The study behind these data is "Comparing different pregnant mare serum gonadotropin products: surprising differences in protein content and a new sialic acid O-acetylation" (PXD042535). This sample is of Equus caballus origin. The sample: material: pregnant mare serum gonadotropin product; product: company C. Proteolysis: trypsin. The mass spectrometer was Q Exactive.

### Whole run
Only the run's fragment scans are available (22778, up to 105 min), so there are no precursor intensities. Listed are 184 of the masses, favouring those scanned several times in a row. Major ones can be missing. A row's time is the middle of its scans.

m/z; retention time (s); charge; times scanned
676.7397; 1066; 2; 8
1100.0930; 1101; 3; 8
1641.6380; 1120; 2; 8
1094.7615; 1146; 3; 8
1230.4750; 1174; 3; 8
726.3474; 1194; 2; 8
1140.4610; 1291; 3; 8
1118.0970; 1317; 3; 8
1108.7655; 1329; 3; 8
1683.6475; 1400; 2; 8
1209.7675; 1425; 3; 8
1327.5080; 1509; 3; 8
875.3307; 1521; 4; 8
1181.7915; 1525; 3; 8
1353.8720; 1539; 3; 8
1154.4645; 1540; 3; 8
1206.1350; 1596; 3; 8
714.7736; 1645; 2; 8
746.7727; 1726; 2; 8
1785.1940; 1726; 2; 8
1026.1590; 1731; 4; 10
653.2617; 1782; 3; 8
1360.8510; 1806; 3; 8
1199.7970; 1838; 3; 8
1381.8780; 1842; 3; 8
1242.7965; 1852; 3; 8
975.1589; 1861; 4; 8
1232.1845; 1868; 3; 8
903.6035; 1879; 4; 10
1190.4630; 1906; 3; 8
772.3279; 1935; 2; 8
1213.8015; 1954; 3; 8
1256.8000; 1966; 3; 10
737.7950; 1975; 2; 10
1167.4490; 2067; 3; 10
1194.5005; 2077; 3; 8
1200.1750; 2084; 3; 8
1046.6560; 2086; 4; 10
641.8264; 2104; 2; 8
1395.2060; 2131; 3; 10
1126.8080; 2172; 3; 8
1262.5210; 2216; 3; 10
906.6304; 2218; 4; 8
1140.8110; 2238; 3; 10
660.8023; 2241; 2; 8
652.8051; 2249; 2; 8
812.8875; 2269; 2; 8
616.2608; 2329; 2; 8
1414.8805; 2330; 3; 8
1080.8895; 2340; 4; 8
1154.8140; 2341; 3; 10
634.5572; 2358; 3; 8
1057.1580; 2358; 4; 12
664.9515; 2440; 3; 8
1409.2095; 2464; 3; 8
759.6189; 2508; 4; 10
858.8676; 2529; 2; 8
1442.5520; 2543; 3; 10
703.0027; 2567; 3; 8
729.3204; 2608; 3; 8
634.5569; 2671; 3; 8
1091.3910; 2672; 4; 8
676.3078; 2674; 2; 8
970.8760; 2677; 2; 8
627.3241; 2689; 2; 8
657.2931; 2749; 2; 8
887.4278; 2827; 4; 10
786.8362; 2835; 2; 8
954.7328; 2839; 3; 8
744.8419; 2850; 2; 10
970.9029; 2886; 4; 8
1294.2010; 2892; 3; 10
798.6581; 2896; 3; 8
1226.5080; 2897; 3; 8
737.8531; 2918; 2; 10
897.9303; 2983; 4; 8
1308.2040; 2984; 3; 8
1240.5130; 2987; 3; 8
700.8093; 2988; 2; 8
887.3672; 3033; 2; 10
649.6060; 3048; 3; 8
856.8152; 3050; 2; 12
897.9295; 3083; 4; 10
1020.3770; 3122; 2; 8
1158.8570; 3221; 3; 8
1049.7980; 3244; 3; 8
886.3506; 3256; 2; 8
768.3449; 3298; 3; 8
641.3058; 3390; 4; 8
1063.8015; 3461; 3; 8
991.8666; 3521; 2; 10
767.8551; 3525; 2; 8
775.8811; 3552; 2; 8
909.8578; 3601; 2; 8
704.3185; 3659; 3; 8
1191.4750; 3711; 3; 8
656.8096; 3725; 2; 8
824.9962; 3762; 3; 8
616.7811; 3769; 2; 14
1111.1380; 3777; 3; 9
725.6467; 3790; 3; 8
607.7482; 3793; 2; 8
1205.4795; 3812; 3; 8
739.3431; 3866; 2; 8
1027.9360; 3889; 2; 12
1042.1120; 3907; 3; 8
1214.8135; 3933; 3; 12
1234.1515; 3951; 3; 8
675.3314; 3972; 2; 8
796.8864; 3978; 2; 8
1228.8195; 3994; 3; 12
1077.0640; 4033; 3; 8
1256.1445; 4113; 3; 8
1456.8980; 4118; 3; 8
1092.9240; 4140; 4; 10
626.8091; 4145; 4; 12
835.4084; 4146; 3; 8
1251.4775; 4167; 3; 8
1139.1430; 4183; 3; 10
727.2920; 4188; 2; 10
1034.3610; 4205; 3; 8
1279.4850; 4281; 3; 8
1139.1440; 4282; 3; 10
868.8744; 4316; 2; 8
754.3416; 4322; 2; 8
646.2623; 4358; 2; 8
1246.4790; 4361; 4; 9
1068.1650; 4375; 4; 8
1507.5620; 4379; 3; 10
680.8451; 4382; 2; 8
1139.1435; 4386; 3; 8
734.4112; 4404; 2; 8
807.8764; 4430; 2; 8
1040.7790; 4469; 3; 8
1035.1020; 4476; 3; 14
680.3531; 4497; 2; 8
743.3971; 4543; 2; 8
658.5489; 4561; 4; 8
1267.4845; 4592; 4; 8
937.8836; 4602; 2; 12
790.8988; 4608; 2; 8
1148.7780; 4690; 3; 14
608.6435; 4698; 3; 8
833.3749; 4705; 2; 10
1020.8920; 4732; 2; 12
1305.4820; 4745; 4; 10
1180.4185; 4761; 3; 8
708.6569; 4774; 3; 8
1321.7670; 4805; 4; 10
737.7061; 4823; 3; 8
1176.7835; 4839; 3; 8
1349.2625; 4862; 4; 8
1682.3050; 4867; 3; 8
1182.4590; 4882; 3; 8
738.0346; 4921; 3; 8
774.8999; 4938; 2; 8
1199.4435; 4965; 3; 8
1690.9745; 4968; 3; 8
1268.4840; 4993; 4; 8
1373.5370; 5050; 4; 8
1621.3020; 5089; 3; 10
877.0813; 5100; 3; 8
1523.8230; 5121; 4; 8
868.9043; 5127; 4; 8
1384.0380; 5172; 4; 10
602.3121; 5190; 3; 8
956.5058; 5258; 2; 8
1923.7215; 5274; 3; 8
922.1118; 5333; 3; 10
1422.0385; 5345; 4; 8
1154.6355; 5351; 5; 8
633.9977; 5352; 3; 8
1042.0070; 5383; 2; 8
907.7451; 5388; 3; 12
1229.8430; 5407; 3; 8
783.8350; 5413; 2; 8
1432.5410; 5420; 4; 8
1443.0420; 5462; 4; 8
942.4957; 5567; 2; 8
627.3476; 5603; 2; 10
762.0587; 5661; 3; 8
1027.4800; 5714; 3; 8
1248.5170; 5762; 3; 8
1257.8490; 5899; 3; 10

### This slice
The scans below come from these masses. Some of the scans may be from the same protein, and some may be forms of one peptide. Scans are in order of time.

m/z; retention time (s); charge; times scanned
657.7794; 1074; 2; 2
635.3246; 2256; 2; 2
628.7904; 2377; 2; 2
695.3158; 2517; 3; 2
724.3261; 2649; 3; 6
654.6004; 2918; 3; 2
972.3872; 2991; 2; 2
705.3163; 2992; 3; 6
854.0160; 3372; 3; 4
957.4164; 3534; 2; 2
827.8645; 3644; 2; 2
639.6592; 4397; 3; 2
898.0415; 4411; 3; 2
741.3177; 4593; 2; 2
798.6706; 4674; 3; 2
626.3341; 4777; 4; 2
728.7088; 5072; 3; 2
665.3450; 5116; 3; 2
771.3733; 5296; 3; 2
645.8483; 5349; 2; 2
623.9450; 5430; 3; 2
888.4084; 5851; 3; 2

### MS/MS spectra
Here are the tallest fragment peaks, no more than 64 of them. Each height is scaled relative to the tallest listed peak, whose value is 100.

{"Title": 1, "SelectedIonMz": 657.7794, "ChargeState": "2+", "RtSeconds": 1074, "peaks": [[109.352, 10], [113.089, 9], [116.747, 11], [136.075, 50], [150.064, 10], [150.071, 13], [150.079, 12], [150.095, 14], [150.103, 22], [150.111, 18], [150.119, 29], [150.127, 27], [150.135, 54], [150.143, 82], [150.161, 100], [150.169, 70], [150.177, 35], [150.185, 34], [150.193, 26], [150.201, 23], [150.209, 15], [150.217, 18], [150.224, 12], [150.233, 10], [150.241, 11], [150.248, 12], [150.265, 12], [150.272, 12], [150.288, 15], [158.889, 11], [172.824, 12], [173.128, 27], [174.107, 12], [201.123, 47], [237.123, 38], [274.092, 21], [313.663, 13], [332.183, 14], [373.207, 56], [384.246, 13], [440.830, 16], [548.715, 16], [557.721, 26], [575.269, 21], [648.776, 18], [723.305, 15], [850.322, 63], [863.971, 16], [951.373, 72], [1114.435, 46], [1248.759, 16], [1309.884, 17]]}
Top candidate: VTYTC(cam)DSDPEK
Reliability: 0.99
Protein: Sushi domain-containing protein (LOC100057298, A0A3Q2I2C0)
Peak annotations: y8 at 951.37, y7 at 850.32, y3 at 373.21, immonium Y at 136.08, b2 at 201.12, y9 at 1114.44, a2 at 173.13, y9 2+ at 557.72, y5 at 575.27, precursor-H2O 2+ at 648.78, y9-H2O 2+ at 548.72

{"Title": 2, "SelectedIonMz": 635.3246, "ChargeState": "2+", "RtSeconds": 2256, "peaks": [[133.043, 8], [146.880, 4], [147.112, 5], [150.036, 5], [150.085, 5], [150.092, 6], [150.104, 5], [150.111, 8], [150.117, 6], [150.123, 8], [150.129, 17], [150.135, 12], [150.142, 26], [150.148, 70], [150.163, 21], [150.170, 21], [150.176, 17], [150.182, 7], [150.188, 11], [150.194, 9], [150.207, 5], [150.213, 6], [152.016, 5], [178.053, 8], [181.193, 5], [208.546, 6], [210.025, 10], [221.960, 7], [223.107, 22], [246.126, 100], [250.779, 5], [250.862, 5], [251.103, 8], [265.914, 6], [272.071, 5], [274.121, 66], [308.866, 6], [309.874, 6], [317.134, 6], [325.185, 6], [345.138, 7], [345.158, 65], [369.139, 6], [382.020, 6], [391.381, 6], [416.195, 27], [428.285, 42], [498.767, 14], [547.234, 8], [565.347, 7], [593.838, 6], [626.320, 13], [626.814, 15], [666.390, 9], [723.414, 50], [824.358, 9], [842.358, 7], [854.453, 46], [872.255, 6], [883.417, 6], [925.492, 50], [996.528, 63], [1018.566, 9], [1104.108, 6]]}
Top candidate: C(cam)LAAMGTHPLAK
Reliability: 0.99
Protein: Progranulin (GRN, F7AB03)
Peak annotations: a2 at 246.13, b2 at 274.12, b3 at 345.16, y10 at 996.53, y7 at 723.41, y9 at 925.49, y8 at 854.45, y4 at 428.29, b4 at 416.20, precursor-NH3 2+ at 626.81, y10 2+ at 498.77, precursor-H2O 2+ at 626.32, b8-H2O at 824.36, y6 at 666.39, b5 at 547.23, a1 at 133.04, y5 at 565.35, b8 at 842.36, y6-NH3 2+ at 325.19, y1 at 147.11

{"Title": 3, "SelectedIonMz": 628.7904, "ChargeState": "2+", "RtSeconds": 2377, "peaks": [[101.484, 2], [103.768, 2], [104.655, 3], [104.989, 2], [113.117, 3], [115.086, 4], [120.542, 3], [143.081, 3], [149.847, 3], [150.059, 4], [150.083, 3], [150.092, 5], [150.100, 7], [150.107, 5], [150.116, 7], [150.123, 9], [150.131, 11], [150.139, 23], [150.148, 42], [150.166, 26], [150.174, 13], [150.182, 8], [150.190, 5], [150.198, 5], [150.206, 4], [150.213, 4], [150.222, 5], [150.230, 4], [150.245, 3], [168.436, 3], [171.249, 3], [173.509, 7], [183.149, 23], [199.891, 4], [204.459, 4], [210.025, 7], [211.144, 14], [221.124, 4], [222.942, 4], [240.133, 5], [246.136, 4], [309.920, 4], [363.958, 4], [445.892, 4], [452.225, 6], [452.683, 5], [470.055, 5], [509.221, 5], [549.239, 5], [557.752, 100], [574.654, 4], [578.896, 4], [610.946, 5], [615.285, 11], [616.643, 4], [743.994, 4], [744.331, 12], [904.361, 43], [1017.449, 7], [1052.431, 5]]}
Top candidate: AAPIC(cam)EYYNR
Reliability: 0.99
Protein: Sushi domain-containing protein (LOC100057298, A0A3Q2I2C0)
Peak annotations: y8 2+ at 557.75, y6 at 904.36, y5 at 744.33, y4 at 615.29, y7 at 1017.45, y3 at 452.23, y7 2+ at 509.22, y6 2+ at 452.68, y8-NH3 2+ at 549.24, b3 at 240.13, a2 at 115.09, b2 at 143.08

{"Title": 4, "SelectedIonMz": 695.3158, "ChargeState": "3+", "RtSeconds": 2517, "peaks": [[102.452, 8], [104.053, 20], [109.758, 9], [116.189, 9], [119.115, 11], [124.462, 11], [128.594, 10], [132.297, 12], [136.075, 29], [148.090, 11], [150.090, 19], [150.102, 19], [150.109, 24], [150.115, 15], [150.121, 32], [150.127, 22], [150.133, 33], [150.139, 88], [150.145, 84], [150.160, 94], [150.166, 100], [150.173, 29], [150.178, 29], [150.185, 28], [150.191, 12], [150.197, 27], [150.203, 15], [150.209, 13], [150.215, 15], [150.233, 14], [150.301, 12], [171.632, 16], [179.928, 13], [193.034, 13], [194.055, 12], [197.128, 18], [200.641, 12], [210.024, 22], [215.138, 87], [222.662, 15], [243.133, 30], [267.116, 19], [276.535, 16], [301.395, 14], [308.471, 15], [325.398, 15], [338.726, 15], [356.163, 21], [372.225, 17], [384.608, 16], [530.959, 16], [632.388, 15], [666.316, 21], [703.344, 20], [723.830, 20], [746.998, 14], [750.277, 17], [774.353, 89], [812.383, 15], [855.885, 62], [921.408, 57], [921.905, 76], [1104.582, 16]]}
Top candidate: EIMYTDEKQDQC(cam)GPLEK
Reliability: 0.90
Protein: Lipocalin/cytosolic fatty-acid binding domain-containing protein (LOC100050100, A0A9L0RPN5)
Peak annotations: y13 2+ at 774.35, a2 at 215.14, y15 2+ isotope at 921.91, y14 2+ at 855.89, y15 2+ at 921.41, b2 at 243.13, immonium Y at 136.08, y11 2+ at 666.32, b3-H2O at 356.16, y6 at 703.34, immonium M at 104.05, y12 2+ at 723.83

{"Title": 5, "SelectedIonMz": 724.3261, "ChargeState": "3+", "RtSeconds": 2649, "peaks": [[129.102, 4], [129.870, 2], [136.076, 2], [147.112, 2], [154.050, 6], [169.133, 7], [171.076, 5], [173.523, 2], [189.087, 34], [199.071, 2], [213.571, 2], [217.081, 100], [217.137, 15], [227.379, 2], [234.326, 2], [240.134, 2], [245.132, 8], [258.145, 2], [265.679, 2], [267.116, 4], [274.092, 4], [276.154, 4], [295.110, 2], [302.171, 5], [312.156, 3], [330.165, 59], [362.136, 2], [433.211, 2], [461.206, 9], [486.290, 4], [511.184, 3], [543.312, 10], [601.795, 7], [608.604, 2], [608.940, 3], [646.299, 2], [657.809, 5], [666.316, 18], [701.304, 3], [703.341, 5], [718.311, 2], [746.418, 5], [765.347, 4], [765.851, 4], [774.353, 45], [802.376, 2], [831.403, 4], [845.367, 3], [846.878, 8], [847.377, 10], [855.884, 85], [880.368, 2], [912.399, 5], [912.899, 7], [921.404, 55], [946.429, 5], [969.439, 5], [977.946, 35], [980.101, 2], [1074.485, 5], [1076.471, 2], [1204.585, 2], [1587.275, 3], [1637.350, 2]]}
Against scan 4, this peptide measures about 87.03 Da heavier. Recurring here: scan 4's y6, y11 2+, y13 2+, y14 2+ and y15 2+. Moved by the same mass: that scan's b2 to 330.17 (b3 here).
Top candidate: SEIMYTDEKQDQC(cam)GPLEK
Reliability: 0.99
Protein: Lipocalin/cytosolic fatty-acid binding domain-containing protein (LOC100050100, A0A9L0RPN5)
Peak annotations: b2 at 217.08, y14 2+ at 855.88, b3 at 330.17, y15 2+ at 921.40, y13 2+ at 774.35, y16 2+ at 977.95, a2 at 189.09, y11 2+ at 666.32, int. IM-CO at 217.14, y5 at 543.31, y14-NH3 2+ at 847.38, b4 at 461.21, y14-H2O 2+ at 846.88, int. IM at 245.13, y15-NH3 2+ at 912.90, y10 2+ at 601.80, y6 at 703.34, y9 at 1074.49, y15-H2O 2+ at 912.40, a3 at 302.17, y8 at 946.43, y16-NH3 2+ at 969.44, y4 at 486.29, y13-H2O 2+ isotope at 765.85, y7 at 831.40, y1-H2O at 129.10, y13-H2O 2+ at 765.35, y2 at 276.15, int. MY-CO at 267.12, b3-H2O at 312.16, int. MYTD at 511.18, y1 at 147.11, int. MY at 295.11, a4 at 433.21, b2-H2O at 199.07, y2-H2O at 258.15, immonium Y at 136.08

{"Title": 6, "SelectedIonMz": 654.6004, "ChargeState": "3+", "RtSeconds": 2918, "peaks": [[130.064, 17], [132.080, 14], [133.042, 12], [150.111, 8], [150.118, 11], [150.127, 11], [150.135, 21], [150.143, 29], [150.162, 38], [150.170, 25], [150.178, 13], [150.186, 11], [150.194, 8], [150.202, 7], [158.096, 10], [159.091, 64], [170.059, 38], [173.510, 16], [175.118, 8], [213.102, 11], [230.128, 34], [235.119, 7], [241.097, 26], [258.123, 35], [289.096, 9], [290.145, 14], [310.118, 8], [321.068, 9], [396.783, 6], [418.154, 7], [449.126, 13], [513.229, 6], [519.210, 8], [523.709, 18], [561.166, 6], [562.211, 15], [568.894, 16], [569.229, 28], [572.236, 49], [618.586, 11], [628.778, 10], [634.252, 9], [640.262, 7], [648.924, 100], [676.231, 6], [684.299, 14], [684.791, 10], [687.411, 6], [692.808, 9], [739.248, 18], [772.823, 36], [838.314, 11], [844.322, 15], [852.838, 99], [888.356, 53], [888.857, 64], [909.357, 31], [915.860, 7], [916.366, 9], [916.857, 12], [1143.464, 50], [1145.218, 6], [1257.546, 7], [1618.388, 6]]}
Top candidate: WAC(cam)C(cam)QLPHAVC(cam)C(cam)EDR
Reliability: 0.99
Protein: Progranulin (GRN, F7AB03)
Peak annotations: precursor-NH3 3+ at 648.92, y13 2+ at 852.84, immonium W at 159.09, y14 2+ isotope at 888.86, y14 2+ at 888.36, y9 at 1143.46, y9 2+ at 572.24, y12 2+ at 772.82, b2 at 258.12, a2 at 230.13, y7 at 909.36, y13 3+ isotope at 569.23, y8 2+ at 523.71, y5 at 739.25, y13 3+ at 568.89, int. C(cam)C(cam)QL at 562.21, y13-NH3 2+ at 844.32, y11-NH3 2+ at 684.30, y2 at 290.15, int. C(cam)C(cam)Q at 449.13, immonium C(cam) at 133.04, y6 at 838.31, y10 2+ at 628.78, int. C(cam)Q at 289.10, y11 2+ at 692.81, int. C(cam)C(cam) at 321.07, y1 at 175.12, b3 at 418.15, int. PH at 235.12

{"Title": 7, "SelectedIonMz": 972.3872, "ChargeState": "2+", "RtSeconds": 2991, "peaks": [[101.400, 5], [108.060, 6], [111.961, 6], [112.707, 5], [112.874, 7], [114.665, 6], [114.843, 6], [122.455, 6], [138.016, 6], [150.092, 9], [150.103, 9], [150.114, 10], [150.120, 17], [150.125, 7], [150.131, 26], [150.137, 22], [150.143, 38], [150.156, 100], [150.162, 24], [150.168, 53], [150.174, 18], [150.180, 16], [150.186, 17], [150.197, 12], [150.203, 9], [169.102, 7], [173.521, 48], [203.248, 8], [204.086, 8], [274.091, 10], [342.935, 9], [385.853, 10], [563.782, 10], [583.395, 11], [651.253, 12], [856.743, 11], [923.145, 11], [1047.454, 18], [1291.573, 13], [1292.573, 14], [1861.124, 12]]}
Top candidate: GTSSC(cam)C(cam)PFPEAVSC(cam)GDGR
Reliability: 0.60
Protein: Progranulin (GRN, F7AB03), if the peptide is right
Peak annotations: y10 at 1047.45, y12 isotope at 1292.57, y12 at 1291.57, y6 at 651.25

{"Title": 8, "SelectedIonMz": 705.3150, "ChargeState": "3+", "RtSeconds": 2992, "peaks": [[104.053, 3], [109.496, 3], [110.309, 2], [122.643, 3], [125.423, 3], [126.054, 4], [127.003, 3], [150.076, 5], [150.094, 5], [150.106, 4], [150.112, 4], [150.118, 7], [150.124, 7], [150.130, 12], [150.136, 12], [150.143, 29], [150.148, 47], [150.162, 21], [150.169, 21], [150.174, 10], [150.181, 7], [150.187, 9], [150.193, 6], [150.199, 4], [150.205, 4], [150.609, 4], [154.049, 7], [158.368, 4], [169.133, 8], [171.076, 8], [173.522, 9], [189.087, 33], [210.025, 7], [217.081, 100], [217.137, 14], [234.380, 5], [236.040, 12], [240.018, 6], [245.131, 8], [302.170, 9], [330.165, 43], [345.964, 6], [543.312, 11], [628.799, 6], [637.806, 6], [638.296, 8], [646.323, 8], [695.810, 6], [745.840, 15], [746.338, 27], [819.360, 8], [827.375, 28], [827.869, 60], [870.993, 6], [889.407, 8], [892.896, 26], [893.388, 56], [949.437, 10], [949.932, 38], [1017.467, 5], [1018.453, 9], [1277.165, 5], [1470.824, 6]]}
Relative to scan 5, the neutral mass is about 57.03 Da lighter. The peaks in common include scan 5's b2, b3 and y5. Moved by the same mass, divided by the ion's charge: that scan's y6 to 646.32, y8 to 889.41, y9 to 1017.47, y11 2+ to 637.81, y13 2+ to 745.84.
Top candidate: SEIMYTDEKQDQCGPLEK
Reliability: 0.99
Protein: Lipocalin/cytosolic fatty-acid binding domain-containing protein (LOC100050100, A0A9L0RPN5)
Peak annotations: b2 at 217.08, b3 at 330.17, a2 at 189.09, y14 2+ at 827.38, y15 2+ at 892.90, y13 2+ at 745.84, y5 at 543.31, y16 2+ at 949.44, a3 at 302.17, y6 at 646.32, y8 at 889.41, y11 2+ at 637.81, y11-H2O 2+ at 628.80, y9 at 1017.47, immonium M at 104.05

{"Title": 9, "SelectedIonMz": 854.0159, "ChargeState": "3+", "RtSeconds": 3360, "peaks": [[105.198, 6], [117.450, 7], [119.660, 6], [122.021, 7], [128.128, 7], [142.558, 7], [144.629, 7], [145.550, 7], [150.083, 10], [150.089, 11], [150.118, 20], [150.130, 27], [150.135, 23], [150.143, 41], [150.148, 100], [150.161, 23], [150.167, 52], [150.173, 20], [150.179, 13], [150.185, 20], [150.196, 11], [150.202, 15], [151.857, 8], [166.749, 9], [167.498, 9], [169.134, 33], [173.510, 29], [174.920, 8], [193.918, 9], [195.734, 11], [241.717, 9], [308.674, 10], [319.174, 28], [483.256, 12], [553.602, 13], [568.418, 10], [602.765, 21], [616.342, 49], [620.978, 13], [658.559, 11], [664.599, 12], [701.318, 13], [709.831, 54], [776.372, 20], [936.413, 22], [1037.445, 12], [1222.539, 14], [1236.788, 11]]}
Top candidate: DTGC(cam)DQFTGC(cam)PVGQTC(cam)C(cam)PSLSGR
Reliability: 0.90
Protein: Progranulin (GRN, F7AB03)
Peak annotations: y13 2+ at 709.83, y6 at 616.34, y3 at 319.17, y8 at 936.41, y11-H2O 2+ at 602.77, y7 at 776.37, y11 at 1222.54, y13-NH3 2+ at 701.32, y9 at 1037.45, int. PVGQT at 483.26, y6 2+ at 308.67

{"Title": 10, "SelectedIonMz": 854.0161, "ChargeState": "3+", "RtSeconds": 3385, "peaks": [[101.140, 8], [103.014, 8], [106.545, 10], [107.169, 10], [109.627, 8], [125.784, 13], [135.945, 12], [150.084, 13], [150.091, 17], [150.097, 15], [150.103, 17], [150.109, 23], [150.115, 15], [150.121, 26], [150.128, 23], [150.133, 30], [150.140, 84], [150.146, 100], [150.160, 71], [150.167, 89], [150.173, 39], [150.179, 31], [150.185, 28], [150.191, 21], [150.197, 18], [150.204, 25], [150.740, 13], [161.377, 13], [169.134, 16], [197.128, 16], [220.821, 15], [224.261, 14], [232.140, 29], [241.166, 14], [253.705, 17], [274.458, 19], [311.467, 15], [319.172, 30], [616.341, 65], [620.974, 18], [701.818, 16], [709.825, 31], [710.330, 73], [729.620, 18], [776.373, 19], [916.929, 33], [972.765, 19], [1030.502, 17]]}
Same precursor as scan 9 and at about the same time. Recurring here: scan 9's y3, y6, y7 and y13 2+.
Top candidate: DTGC(cam)DQFTGC(cam)PVGQTC(cam)C(cam)PSLSGR
Reliability: 0.60
Protein: Progranulin (GRN, F7AB03), if the peptide is right
Peak annotations: y6 at 616.34, y13 2+ at 709.83, y3 at 319.17, y2 at 232.14, y7 at 776.37

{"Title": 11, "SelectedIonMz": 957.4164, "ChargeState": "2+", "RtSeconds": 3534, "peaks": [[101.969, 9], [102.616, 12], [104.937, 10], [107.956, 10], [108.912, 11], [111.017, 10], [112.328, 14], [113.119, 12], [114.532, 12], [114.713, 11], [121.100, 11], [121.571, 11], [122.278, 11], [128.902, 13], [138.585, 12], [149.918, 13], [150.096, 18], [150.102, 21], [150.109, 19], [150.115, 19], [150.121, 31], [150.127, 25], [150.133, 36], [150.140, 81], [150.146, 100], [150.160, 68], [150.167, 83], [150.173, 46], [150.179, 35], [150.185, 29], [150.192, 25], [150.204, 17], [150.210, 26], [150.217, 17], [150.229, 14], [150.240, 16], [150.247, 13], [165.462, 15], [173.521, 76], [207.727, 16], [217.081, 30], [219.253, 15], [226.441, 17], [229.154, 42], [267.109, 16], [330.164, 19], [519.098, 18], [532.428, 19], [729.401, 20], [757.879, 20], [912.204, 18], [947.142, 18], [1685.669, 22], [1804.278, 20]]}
Top candidate: SEIMYTDEKQDQC(cam)GPL
Reliability: 0.40
Protein: Lipocalin/cytosolic fatty-acid binding domain-containing protein (LOC100050100, A0A9L0RPN5), if the peptide is right
Peak annotations: y2 at 229.15, b2 at 217.08, b14 at 1685.67, b3 at 330.16

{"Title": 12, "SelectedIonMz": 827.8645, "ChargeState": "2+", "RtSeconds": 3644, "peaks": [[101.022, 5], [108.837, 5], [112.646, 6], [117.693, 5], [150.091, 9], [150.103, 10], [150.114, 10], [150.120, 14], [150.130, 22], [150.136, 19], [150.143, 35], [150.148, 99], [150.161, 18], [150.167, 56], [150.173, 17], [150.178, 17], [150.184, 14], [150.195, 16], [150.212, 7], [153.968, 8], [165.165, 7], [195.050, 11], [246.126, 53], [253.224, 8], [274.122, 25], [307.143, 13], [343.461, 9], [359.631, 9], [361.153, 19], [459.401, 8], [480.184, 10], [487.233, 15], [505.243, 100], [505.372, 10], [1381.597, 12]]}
Top candidate: C(cam)LSSGDWSSGIPTC(cam)K
Reliability: 0.75
Protein: Sushi domain-containing protein (LOC100057298, A0A3Q2I2C0), if the peptide is right
Peak annotations: y4 at 505.24, a2 at 246.13, b2 at 274.12, b3 at 361.15, y4-H2O at 487.23, y2 at 307.14, y13 at 1381.60

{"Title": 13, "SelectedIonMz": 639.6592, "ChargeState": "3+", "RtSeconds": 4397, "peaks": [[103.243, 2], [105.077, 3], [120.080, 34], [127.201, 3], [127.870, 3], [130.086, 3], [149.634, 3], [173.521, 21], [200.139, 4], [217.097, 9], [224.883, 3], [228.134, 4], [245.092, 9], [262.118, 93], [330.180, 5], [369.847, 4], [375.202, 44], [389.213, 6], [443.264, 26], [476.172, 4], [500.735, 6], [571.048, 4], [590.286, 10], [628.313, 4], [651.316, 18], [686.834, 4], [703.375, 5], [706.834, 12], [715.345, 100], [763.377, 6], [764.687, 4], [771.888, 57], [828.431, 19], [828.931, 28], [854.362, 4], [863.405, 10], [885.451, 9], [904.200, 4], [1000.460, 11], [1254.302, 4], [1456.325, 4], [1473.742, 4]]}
Top candidate: FNLIGASTIHC(cam)ISNNQK
Reliability: 0.99
Protein: Sushi domain-containing protein (LOC100057298, A0A3Q2I2C0)
Peak annotations: y13 2+ at 715.35, b2 at 262.12, y14 2+ at 771.89, b3 at 375.20, immonium F at 120.08, y15 2+ isotope at 828.93, y15 2+ at 828.43, y11 2+ at 651.32, y13-NH3 2+ at 706.83, y8 at 1000.46, y5 at 590.29, y7 at 863.41, b2-NH3 at 245.09, y16 2+ at 885.45, y3 at 389.21, y8 2+ at 500.74, y14-NH3 2+ at 763.38, b7 at 703.38, int. NL-CO at 200.14, int. NL at 228.13, y12 2+ at 686.83, y1-NH3 at 130.09

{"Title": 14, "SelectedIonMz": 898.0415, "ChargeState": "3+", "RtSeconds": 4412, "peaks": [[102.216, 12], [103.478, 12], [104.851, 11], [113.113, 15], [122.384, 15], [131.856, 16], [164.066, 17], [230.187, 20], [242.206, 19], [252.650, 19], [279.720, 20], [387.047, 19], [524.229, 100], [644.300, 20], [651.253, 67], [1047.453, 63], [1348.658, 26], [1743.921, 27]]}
Top candidate: SC(cam)LSTISGTSSC(cam)C(cam)PFPEAVSC(cam)GDGR
Reliability: 0.60
Protein: Progranulin (GRN, F7AB03), if the peptide is right
Peak annotations: y10 2+ at 524.23, y6 at 651.25, y10 at 1047.45, b6-H2O at 644.30

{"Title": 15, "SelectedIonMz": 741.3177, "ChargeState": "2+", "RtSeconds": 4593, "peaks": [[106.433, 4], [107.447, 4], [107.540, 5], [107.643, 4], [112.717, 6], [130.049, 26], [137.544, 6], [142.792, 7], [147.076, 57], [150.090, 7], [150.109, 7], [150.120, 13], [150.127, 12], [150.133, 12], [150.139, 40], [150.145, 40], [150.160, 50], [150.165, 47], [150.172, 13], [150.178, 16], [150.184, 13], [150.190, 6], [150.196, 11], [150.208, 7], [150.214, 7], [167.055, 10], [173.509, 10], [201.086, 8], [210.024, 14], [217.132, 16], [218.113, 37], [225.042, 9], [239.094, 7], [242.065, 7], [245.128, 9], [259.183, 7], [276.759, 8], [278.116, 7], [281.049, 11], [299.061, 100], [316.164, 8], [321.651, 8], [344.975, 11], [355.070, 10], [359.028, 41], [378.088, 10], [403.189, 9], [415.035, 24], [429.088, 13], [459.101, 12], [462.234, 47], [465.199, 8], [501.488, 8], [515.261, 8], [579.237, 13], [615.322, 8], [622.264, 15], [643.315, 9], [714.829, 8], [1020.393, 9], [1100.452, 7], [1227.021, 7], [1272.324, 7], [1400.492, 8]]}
Top candidate: LQSGAWGC(cam)C(cam)PFAQ
Reliability: 0.85
Protein: Progranulin (GRN, F7AB03)
Peak annotations: y1 at 147.08, y4 at 462.23, y2 at 218.11, y1-NH3 at 130.05, y5 at 622.26, int. GC(cam)C(cam) at 378.09, b9 at 1020.39, b6 at 643.32, int. PFA at 316.16, y2-NH3 at 201.09, a6 at 615.32

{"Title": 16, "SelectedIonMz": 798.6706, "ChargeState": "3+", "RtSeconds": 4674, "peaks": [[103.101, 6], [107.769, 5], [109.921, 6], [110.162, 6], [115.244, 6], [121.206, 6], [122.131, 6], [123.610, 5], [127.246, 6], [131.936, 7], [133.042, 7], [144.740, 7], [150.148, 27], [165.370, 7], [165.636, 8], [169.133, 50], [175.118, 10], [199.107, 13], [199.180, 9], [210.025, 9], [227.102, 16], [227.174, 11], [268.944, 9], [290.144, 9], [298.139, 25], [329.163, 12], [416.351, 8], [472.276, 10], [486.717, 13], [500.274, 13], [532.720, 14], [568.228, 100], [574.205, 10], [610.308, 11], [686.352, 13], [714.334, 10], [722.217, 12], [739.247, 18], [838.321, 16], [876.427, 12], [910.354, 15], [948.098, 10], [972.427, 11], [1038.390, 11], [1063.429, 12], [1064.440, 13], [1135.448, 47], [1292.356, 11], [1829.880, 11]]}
Top candidate: LISGEWGC(cam)C(cam)PVPEAVC(cam)C(cam)EDR
Reliability: 0.99
Protein: a variant or close relative of Progranulin (GRN, F7AB03)
Peak annotations: y9 2+ at 568.23, y9 at 1135.45, int. PEA at 298.14, y5 at 739.25, int. PE at 227.10, y6 at 838.32, b9 isotope at 1064.44, b5 at 500.27, b6 at 686.35, int. PE-CO at 199.11, b9 at 1063.43, y5-NH3 at 722.22, y8 at 1038.39, b2 at 227.17, a5 at 472.28, y1 at 175.12, a2 at 199.18, y2 at 290.14, immonium C(cam) at 133.04

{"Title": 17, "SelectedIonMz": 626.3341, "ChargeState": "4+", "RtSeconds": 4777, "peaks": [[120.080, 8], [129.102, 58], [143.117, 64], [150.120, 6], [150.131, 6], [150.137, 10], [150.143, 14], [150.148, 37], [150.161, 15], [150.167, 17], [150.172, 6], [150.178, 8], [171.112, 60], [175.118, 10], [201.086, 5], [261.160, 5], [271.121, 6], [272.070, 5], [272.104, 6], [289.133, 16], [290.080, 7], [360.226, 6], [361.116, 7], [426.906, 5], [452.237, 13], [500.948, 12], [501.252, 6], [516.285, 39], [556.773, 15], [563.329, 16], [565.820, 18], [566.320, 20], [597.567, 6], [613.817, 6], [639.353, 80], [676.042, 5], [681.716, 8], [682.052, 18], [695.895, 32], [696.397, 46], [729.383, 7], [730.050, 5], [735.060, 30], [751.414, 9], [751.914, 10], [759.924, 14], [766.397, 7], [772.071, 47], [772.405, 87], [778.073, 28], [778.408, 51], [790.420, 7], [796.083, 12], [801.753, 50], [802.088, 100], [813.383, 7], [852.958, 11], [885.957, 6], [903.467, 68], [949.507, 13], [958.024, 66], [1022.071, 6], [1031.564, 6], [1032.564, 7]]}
Top candidate: VAEC(cam)KPIGEQLFVKPQDQFIR
Reliability: 0.99
Protein: Sushi domain-containing protein (LOC100057298, A0A3Q2I2C0)
Peak annotations: y20 3+ isotope at 802.09, y10 2+ at 639.35, y7 at 903.47, y16 2+ at 958.02, a2 at 143.12, b2 at 171.11, y19 3+ isotope at 778.41, y20 3+ at 801.75, y11 2+ isotope at 696.40, y8 2+ at 516.29, y11 2+ at 695.90, y18 3+ at 735.06, y19 3+ at 778.07, y9 2+ isotope at 566.32, y17 3+ isotope at 682.05, y9 2+ at 565.82, int. C(cam)K at 289.13, y4 at 563.33, b10 2+ at 556.77, y12 2+ at 759.92, y7 2+ at 452.24, y16-NH3 2+ at 949.51, y14 2+ at 852.96, y12-NH3 2+ isotope at 751.91, y1 at 175.12, y12-NH3 2+ at 751.41, immonium F at 120.08, y17 3+ at 681.72, y8 isotope at 1032.56, int. AEC(cam) at 361.12, int. EC(cam) at 290.08, y8 at 1031.56, y17 2+ at 1022.07, int. LFV at 360.23, int. EC(cam)-H2O at 272.07, int. LF at 261.16, int. AE at 201.09

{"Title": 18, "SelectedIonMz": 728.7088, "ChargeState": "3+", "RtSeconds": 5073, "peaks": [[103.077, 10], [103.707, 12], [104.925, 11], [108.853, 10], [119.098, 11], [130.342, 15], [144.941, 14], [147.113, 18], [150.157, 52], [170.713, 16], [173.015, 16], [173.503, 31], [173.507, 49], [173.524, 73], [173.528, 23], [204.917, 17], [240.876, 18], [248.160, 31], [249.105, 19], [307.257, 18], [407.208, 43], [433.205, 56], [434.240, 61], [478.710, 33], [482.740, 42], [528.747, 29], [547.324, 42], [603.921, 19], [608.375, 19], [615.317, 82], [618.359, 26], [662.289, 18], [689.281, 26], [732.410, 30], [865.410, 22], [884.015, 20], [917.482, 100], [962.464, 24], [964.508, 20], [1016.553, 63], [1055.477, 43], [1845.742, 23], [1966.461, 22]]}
Top candidate: LEGPPSSQC(cam)VIVGQNALWTK
Reliability: 0.90
Protein: Sushi domain-containing protein (LOC100057298, A0A3Q2I2C0)
Peak annotations: y8 at 917.48, y9 at 1016.55, y3 at 434.24, b10 at 1055.48, y4 at 547.32, y2 at 248.16, y6 at 732.41, y5 at 618.36, y1 at 147.11

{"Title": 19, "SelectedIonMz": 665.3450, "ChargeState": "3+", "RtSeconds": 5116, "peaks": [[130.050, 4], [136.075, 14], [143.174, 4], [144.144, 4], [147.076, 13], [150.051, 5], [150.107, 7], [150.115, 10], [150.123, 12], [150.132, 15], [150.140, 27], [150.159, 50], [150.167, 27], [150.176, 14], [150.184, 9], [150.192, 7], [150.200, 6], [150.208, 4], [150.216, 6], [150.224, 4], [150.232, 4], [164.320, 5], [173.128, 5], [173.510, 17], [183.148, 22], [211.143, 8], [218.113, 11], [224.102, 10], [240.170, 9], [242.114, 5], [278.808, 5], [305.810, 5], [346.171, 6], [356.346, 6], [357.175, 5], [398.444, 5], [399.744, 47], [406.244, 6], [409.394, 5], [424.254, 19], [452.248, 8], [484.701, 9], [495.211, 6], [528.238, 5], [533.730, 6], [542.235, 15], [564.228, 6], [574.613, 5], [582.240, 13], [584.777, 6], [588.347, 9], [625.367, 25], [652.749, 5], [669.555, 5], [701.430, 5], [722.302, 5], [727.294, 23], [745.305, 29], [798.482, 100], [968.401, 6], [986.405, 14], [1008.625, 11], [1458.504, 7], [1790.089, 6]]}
Top candidate: HGWNSYPSGPIPLNTVVR
Reliability: 0.90
Protein: Sushi domain-containing protein (LOC100057298, A0A3Q2I2C0)
Peak annotations: y7 at 798.48, y7 2+ at 399.74, b6 at 745.31, y12 2+ at 625.37, b6-H2O at 727.29, int. PI-CO at 183.15, b10 2+ at 542.24, immonium Y at 136.08, b9 at 986.41, b5 at 582.24, y9 at 1008.63, int. PSG-H2O at 224.10, y5 at 588.35, b9-H2O 2+ at 484.70, int. PI at 211.14, int. PSGPI at 452.25, b5-H2O at 564.23, b9-H2O at 968.40, b4 at 495.21, b10-NH3 2+ at 533.73, int. PSG at 242.11, y6 at 701.43

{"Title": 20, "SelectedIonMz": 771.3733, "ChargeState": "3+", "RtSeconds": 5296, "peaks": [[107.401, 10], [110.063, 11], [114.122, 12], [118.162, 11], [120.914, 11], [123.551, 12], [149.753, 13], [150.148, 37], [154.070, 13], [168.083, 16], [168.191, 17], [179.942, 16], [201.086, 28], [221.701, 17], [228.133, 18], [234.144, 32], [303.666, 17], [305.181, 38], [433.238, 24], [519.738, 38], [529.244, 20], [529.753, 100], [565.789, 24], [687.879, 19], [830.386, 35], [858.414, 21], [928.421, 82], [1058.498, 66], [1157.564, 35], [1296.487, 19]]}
Top candidate: AEDKDASLLDVVQGYM(ox)QQASK
Reliability: 0.90
Protein: Apolipoprotein C-III (APOC3, P0DN28)
Peak annotations: b10 2+ at 529.75, y8 at 928.42, b10 at 1058.50, y9-H2O 2+ at 519.74, y3 at 305.18, b8 at 830.39, b11 at 1157.56, y2 at 234.14, b2 at 201.09, y4 at 433.24, int. VQ at 228.13

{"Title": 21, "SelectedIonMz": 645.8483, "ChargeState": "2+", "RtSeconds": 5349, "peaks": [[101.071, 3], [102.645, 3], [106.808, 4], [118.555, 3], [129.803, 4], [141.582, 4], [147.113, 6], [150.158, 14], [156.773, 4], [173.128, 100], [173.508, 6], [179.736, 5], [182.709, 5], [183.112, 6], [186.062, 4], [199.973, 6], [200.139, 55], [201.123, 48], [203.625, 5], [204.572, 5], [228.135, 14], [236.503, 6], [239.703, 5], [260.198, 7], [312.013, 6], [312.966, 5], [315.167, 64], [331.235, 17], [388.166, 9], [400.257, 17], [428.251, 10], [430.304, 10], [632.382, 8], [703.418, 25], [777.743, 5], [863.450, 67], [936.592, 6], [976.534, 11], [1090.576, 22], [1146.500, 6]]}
Top candidate: TVNIC(cam)AAMVALK
Reliability: 0.99
Protein: Adhesion G-protein coupled receptor G2 (ADGRG2, A0A5F5PG86)
Peak annotations: a2 at 173.13, y8 at 863.45, b3 at 315.17, int. NI-CO at 200.14, b2 at 201.12, y7 at 703.42, y10 at 1090.58, a4 at 400.26, y3 at 331.24, int. NI at 228.14, y9 at 976.53, b4 at 428.25, y4 at 430.30, int. NIC(cam) at 388.17, y6 at 632.38, y2 at 260.20, b2-H2O at 183.11, y1 at 147.11

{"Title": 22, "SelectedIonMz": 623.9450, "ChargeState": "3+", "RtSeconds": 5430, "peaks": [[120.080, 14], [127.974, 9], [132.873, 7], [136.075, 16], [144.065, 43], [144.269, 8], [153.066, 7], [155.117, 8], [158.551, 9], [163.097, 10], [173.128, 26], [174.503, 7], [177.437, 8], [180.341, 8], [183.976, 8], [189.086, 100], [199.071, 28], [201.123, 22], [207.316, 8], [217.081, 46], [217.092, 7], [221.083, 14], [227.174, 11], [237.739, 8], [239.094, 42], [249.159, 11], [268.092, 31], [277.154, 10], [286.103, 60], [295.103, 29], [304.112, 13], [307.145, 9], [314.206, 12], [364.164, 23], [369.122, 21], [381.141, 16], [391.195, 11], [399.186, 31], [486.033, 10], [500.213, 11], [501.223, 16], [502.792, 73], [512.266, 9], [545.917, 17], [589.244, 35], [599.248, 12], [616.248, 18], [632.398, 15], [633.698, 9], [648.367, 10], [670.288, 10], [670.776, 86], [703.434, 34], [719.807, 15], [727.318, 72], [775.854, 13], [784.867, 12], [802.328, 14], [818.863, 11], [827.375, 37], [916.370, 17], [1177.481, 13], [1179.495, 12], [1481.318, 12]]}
Top candidate: DTSLLYNFNWDHC(cam)GK
Reliability: 0.99
Protein: Folate receptor beta (FOLR2, A0A3Q2LMS3)
Peak annotations: a2 at 189.09, y10 2+ at 670.78, y11 2+ at 727.32, b3-H2O at 286.10, b2 at 217.08, y13 2+ at 827.38, y9 2+ at 589.24, b4-H2O at 399.19, b2-H2O at 199.07, int. SL-CO at 173.13, y3 at 364.16, int. SL at 201.12, y5 at 616.25, y7 at 916.37, y4 at 501.22, immonium Y at 136.08, y6 at 802.33, immonium F at 120.08, y9 at 1177.48, b3 at 304.11, int. SLL at 314.21, int. LYN at 391.20, int. LY-CO at 249.16, y13-NH3 2+ at 818.86, int. LL at 227.17, int. LY at 277.15, b5-H2O at 512.27

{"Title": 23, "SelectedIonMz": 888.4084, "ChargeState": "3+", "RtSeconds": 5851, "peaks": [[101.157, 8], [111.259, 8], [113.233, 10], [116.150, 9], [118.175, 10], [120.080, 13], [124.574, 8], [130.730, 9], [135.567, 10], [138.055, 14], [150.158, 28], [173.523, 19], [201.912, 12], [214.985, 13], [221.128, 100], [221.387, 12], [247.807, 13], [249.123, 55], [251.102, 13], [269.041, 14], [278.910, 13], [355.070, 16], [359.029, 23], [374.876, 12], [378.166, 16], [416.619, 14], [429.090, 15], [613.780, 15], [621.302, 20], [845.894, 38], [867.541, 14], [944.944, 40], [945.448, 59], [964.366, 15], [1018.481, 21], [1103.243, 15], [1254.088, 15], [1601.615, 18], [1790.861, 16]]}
Top candidate: TFESYFPTPAALC(cam)EELWSHSYK
Reliability: 0.90
Protein: Folate receptor beta (FOLR2, A0A3Q2LMS3)
Peak annotations: a2 at 221.13, y16 2+ isotope at 945.45, b2 at 249.12, y16 2+ at 944.94, y14 2+ at 845.89, y17 2+ at 1018.48, y5 at 621.30, b3 at 378.17, immonium F at 120.08

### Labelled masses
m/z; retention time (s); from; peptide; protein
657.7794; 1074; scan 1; VTYTC(cam)DSDPEK; Sushi domain-containing protein (A0A3Q2I2C0)
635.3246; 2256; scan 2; C(cam)LAAMGTHPLAK; GRN
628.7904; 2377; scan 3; AAPIC(cam)EYYNR; Sushi domain-containing protein (A0A3Q2I2C0)
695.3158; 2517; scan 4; EIMYTDEKQDQC(cam)GPLEK; Lipocalin/cytosolic fatty-acid binding domain-containing protein (A0A9L0RPN5)
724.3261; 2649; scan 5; SEIMYTDEKQDQC(cam)GPLEK; Lipocalin/cytosolic fatty-acid binding domain-containing protein (A0A9L0RPN5)
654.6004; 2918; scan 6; WAC(cam)C(cam)QLPHAVC(cam)C(cam)EDR; GRN
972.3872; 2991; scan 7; GTSSC(cam)C(cam)PFPEAVSC(cam)GDGR (uncertain); GRN, if the peptide is right
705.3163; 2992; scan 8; SEIMYTDEKQDQCGPLEK; Lipocalin/cytosolic fatty-acid binding domain-containing protein (A0A9L0RPN5)
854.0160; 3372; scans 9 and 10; DTGC(cam)DQFTGC(cam)PVGQTC(cam)C(cam)PSLSGR; GRN
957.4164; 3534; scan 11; SEIMYTDEKQDQC(cam)GPL (only a guess); Lipocalin/cytosolic fatty-acid binding domain-containing protein (A0A9L0RPN5), if the peptide is right
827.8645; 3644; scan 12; C(cam)LSSGDWSSGIPTC(cam)K (uncertain); Sushi domain-containing protein (A0A3Q2I2C0), if the peptide is right
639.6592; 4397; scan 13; FNLIGASTIHC(cam)ISNNQK; Sushi domain-containing protein (A0A3Q2I2C0)
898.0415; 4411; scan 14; SC(cam)LSTISGTSSC(cam)C(cam)PFPEAVSC(cam)GDGR (uncertain); GRN, if the peptide is right
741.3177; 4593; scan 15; LQSGAWGC(cam)C(cam)PFAQ; GRN
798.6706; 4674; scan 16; LISGEWGC(cam)C(cam)PVPEAVC(cam)C(cam)EDR; a variant or close relative of GRN
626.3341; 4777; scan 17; VAEC(cam)KPIGEQLFVKPQDQFIR; Sushi domain-containing protein (A0A3Q2I2C0)
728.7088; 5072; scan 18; LEGPPSSQC(cam)VIVGQNALWTK; Sushi domain-containing protein (A0A3Q2I2C0)
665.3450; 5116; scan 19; HGWNSYPSGPIPLNTVVR; Sushi domain-containing protein (A0A3Q2I2C0)
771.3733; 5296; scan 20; AEDKDASLLDVVQGYM(ox)QQASK; APOC3
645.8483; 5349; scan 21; TVNIC(cam)AAMVALK; ADGRG2
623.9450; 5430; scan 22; DTSLLYNFNWDHC(cam)GK; FOLR2
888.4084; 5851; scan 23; TFESYFPTPAALC(cam)EELWSHSYK; FOLR2

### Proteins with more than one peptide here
- Scans 1, 3, 13, 17, 18 and 19: 6 peptides of Sushi domain-containing protein (LOC100057298, A0A3Q2I2C0). These scans cover residues 408-425, 455-464, 626-645, 679-689, 846-866 and 944-960 of its 1471 residues. Scan 12 may belong here too.
- Scans 2, 6, 9, 15 and 16: 5 peptides of Progranulin (GRN, F7AB03) or of its close relatives. Scans 7, 10 and 14 may belong here too.
- Scans 4, 5 and 8: 2 peptides of Lipocalin/cytosolic fatty-acid binding domain-containing protein (LOC100050100, A0A9L0RPN5). These scans cover residues 171-188 of its 201 residues. Scan 11 may belong here too.
- Scans 22 and 23: 2 peptides of Folate receptor beta (FOLR2, A0A3Q2LMS3). These scans cover residues 76-90 and 176-197 of its 258 residues.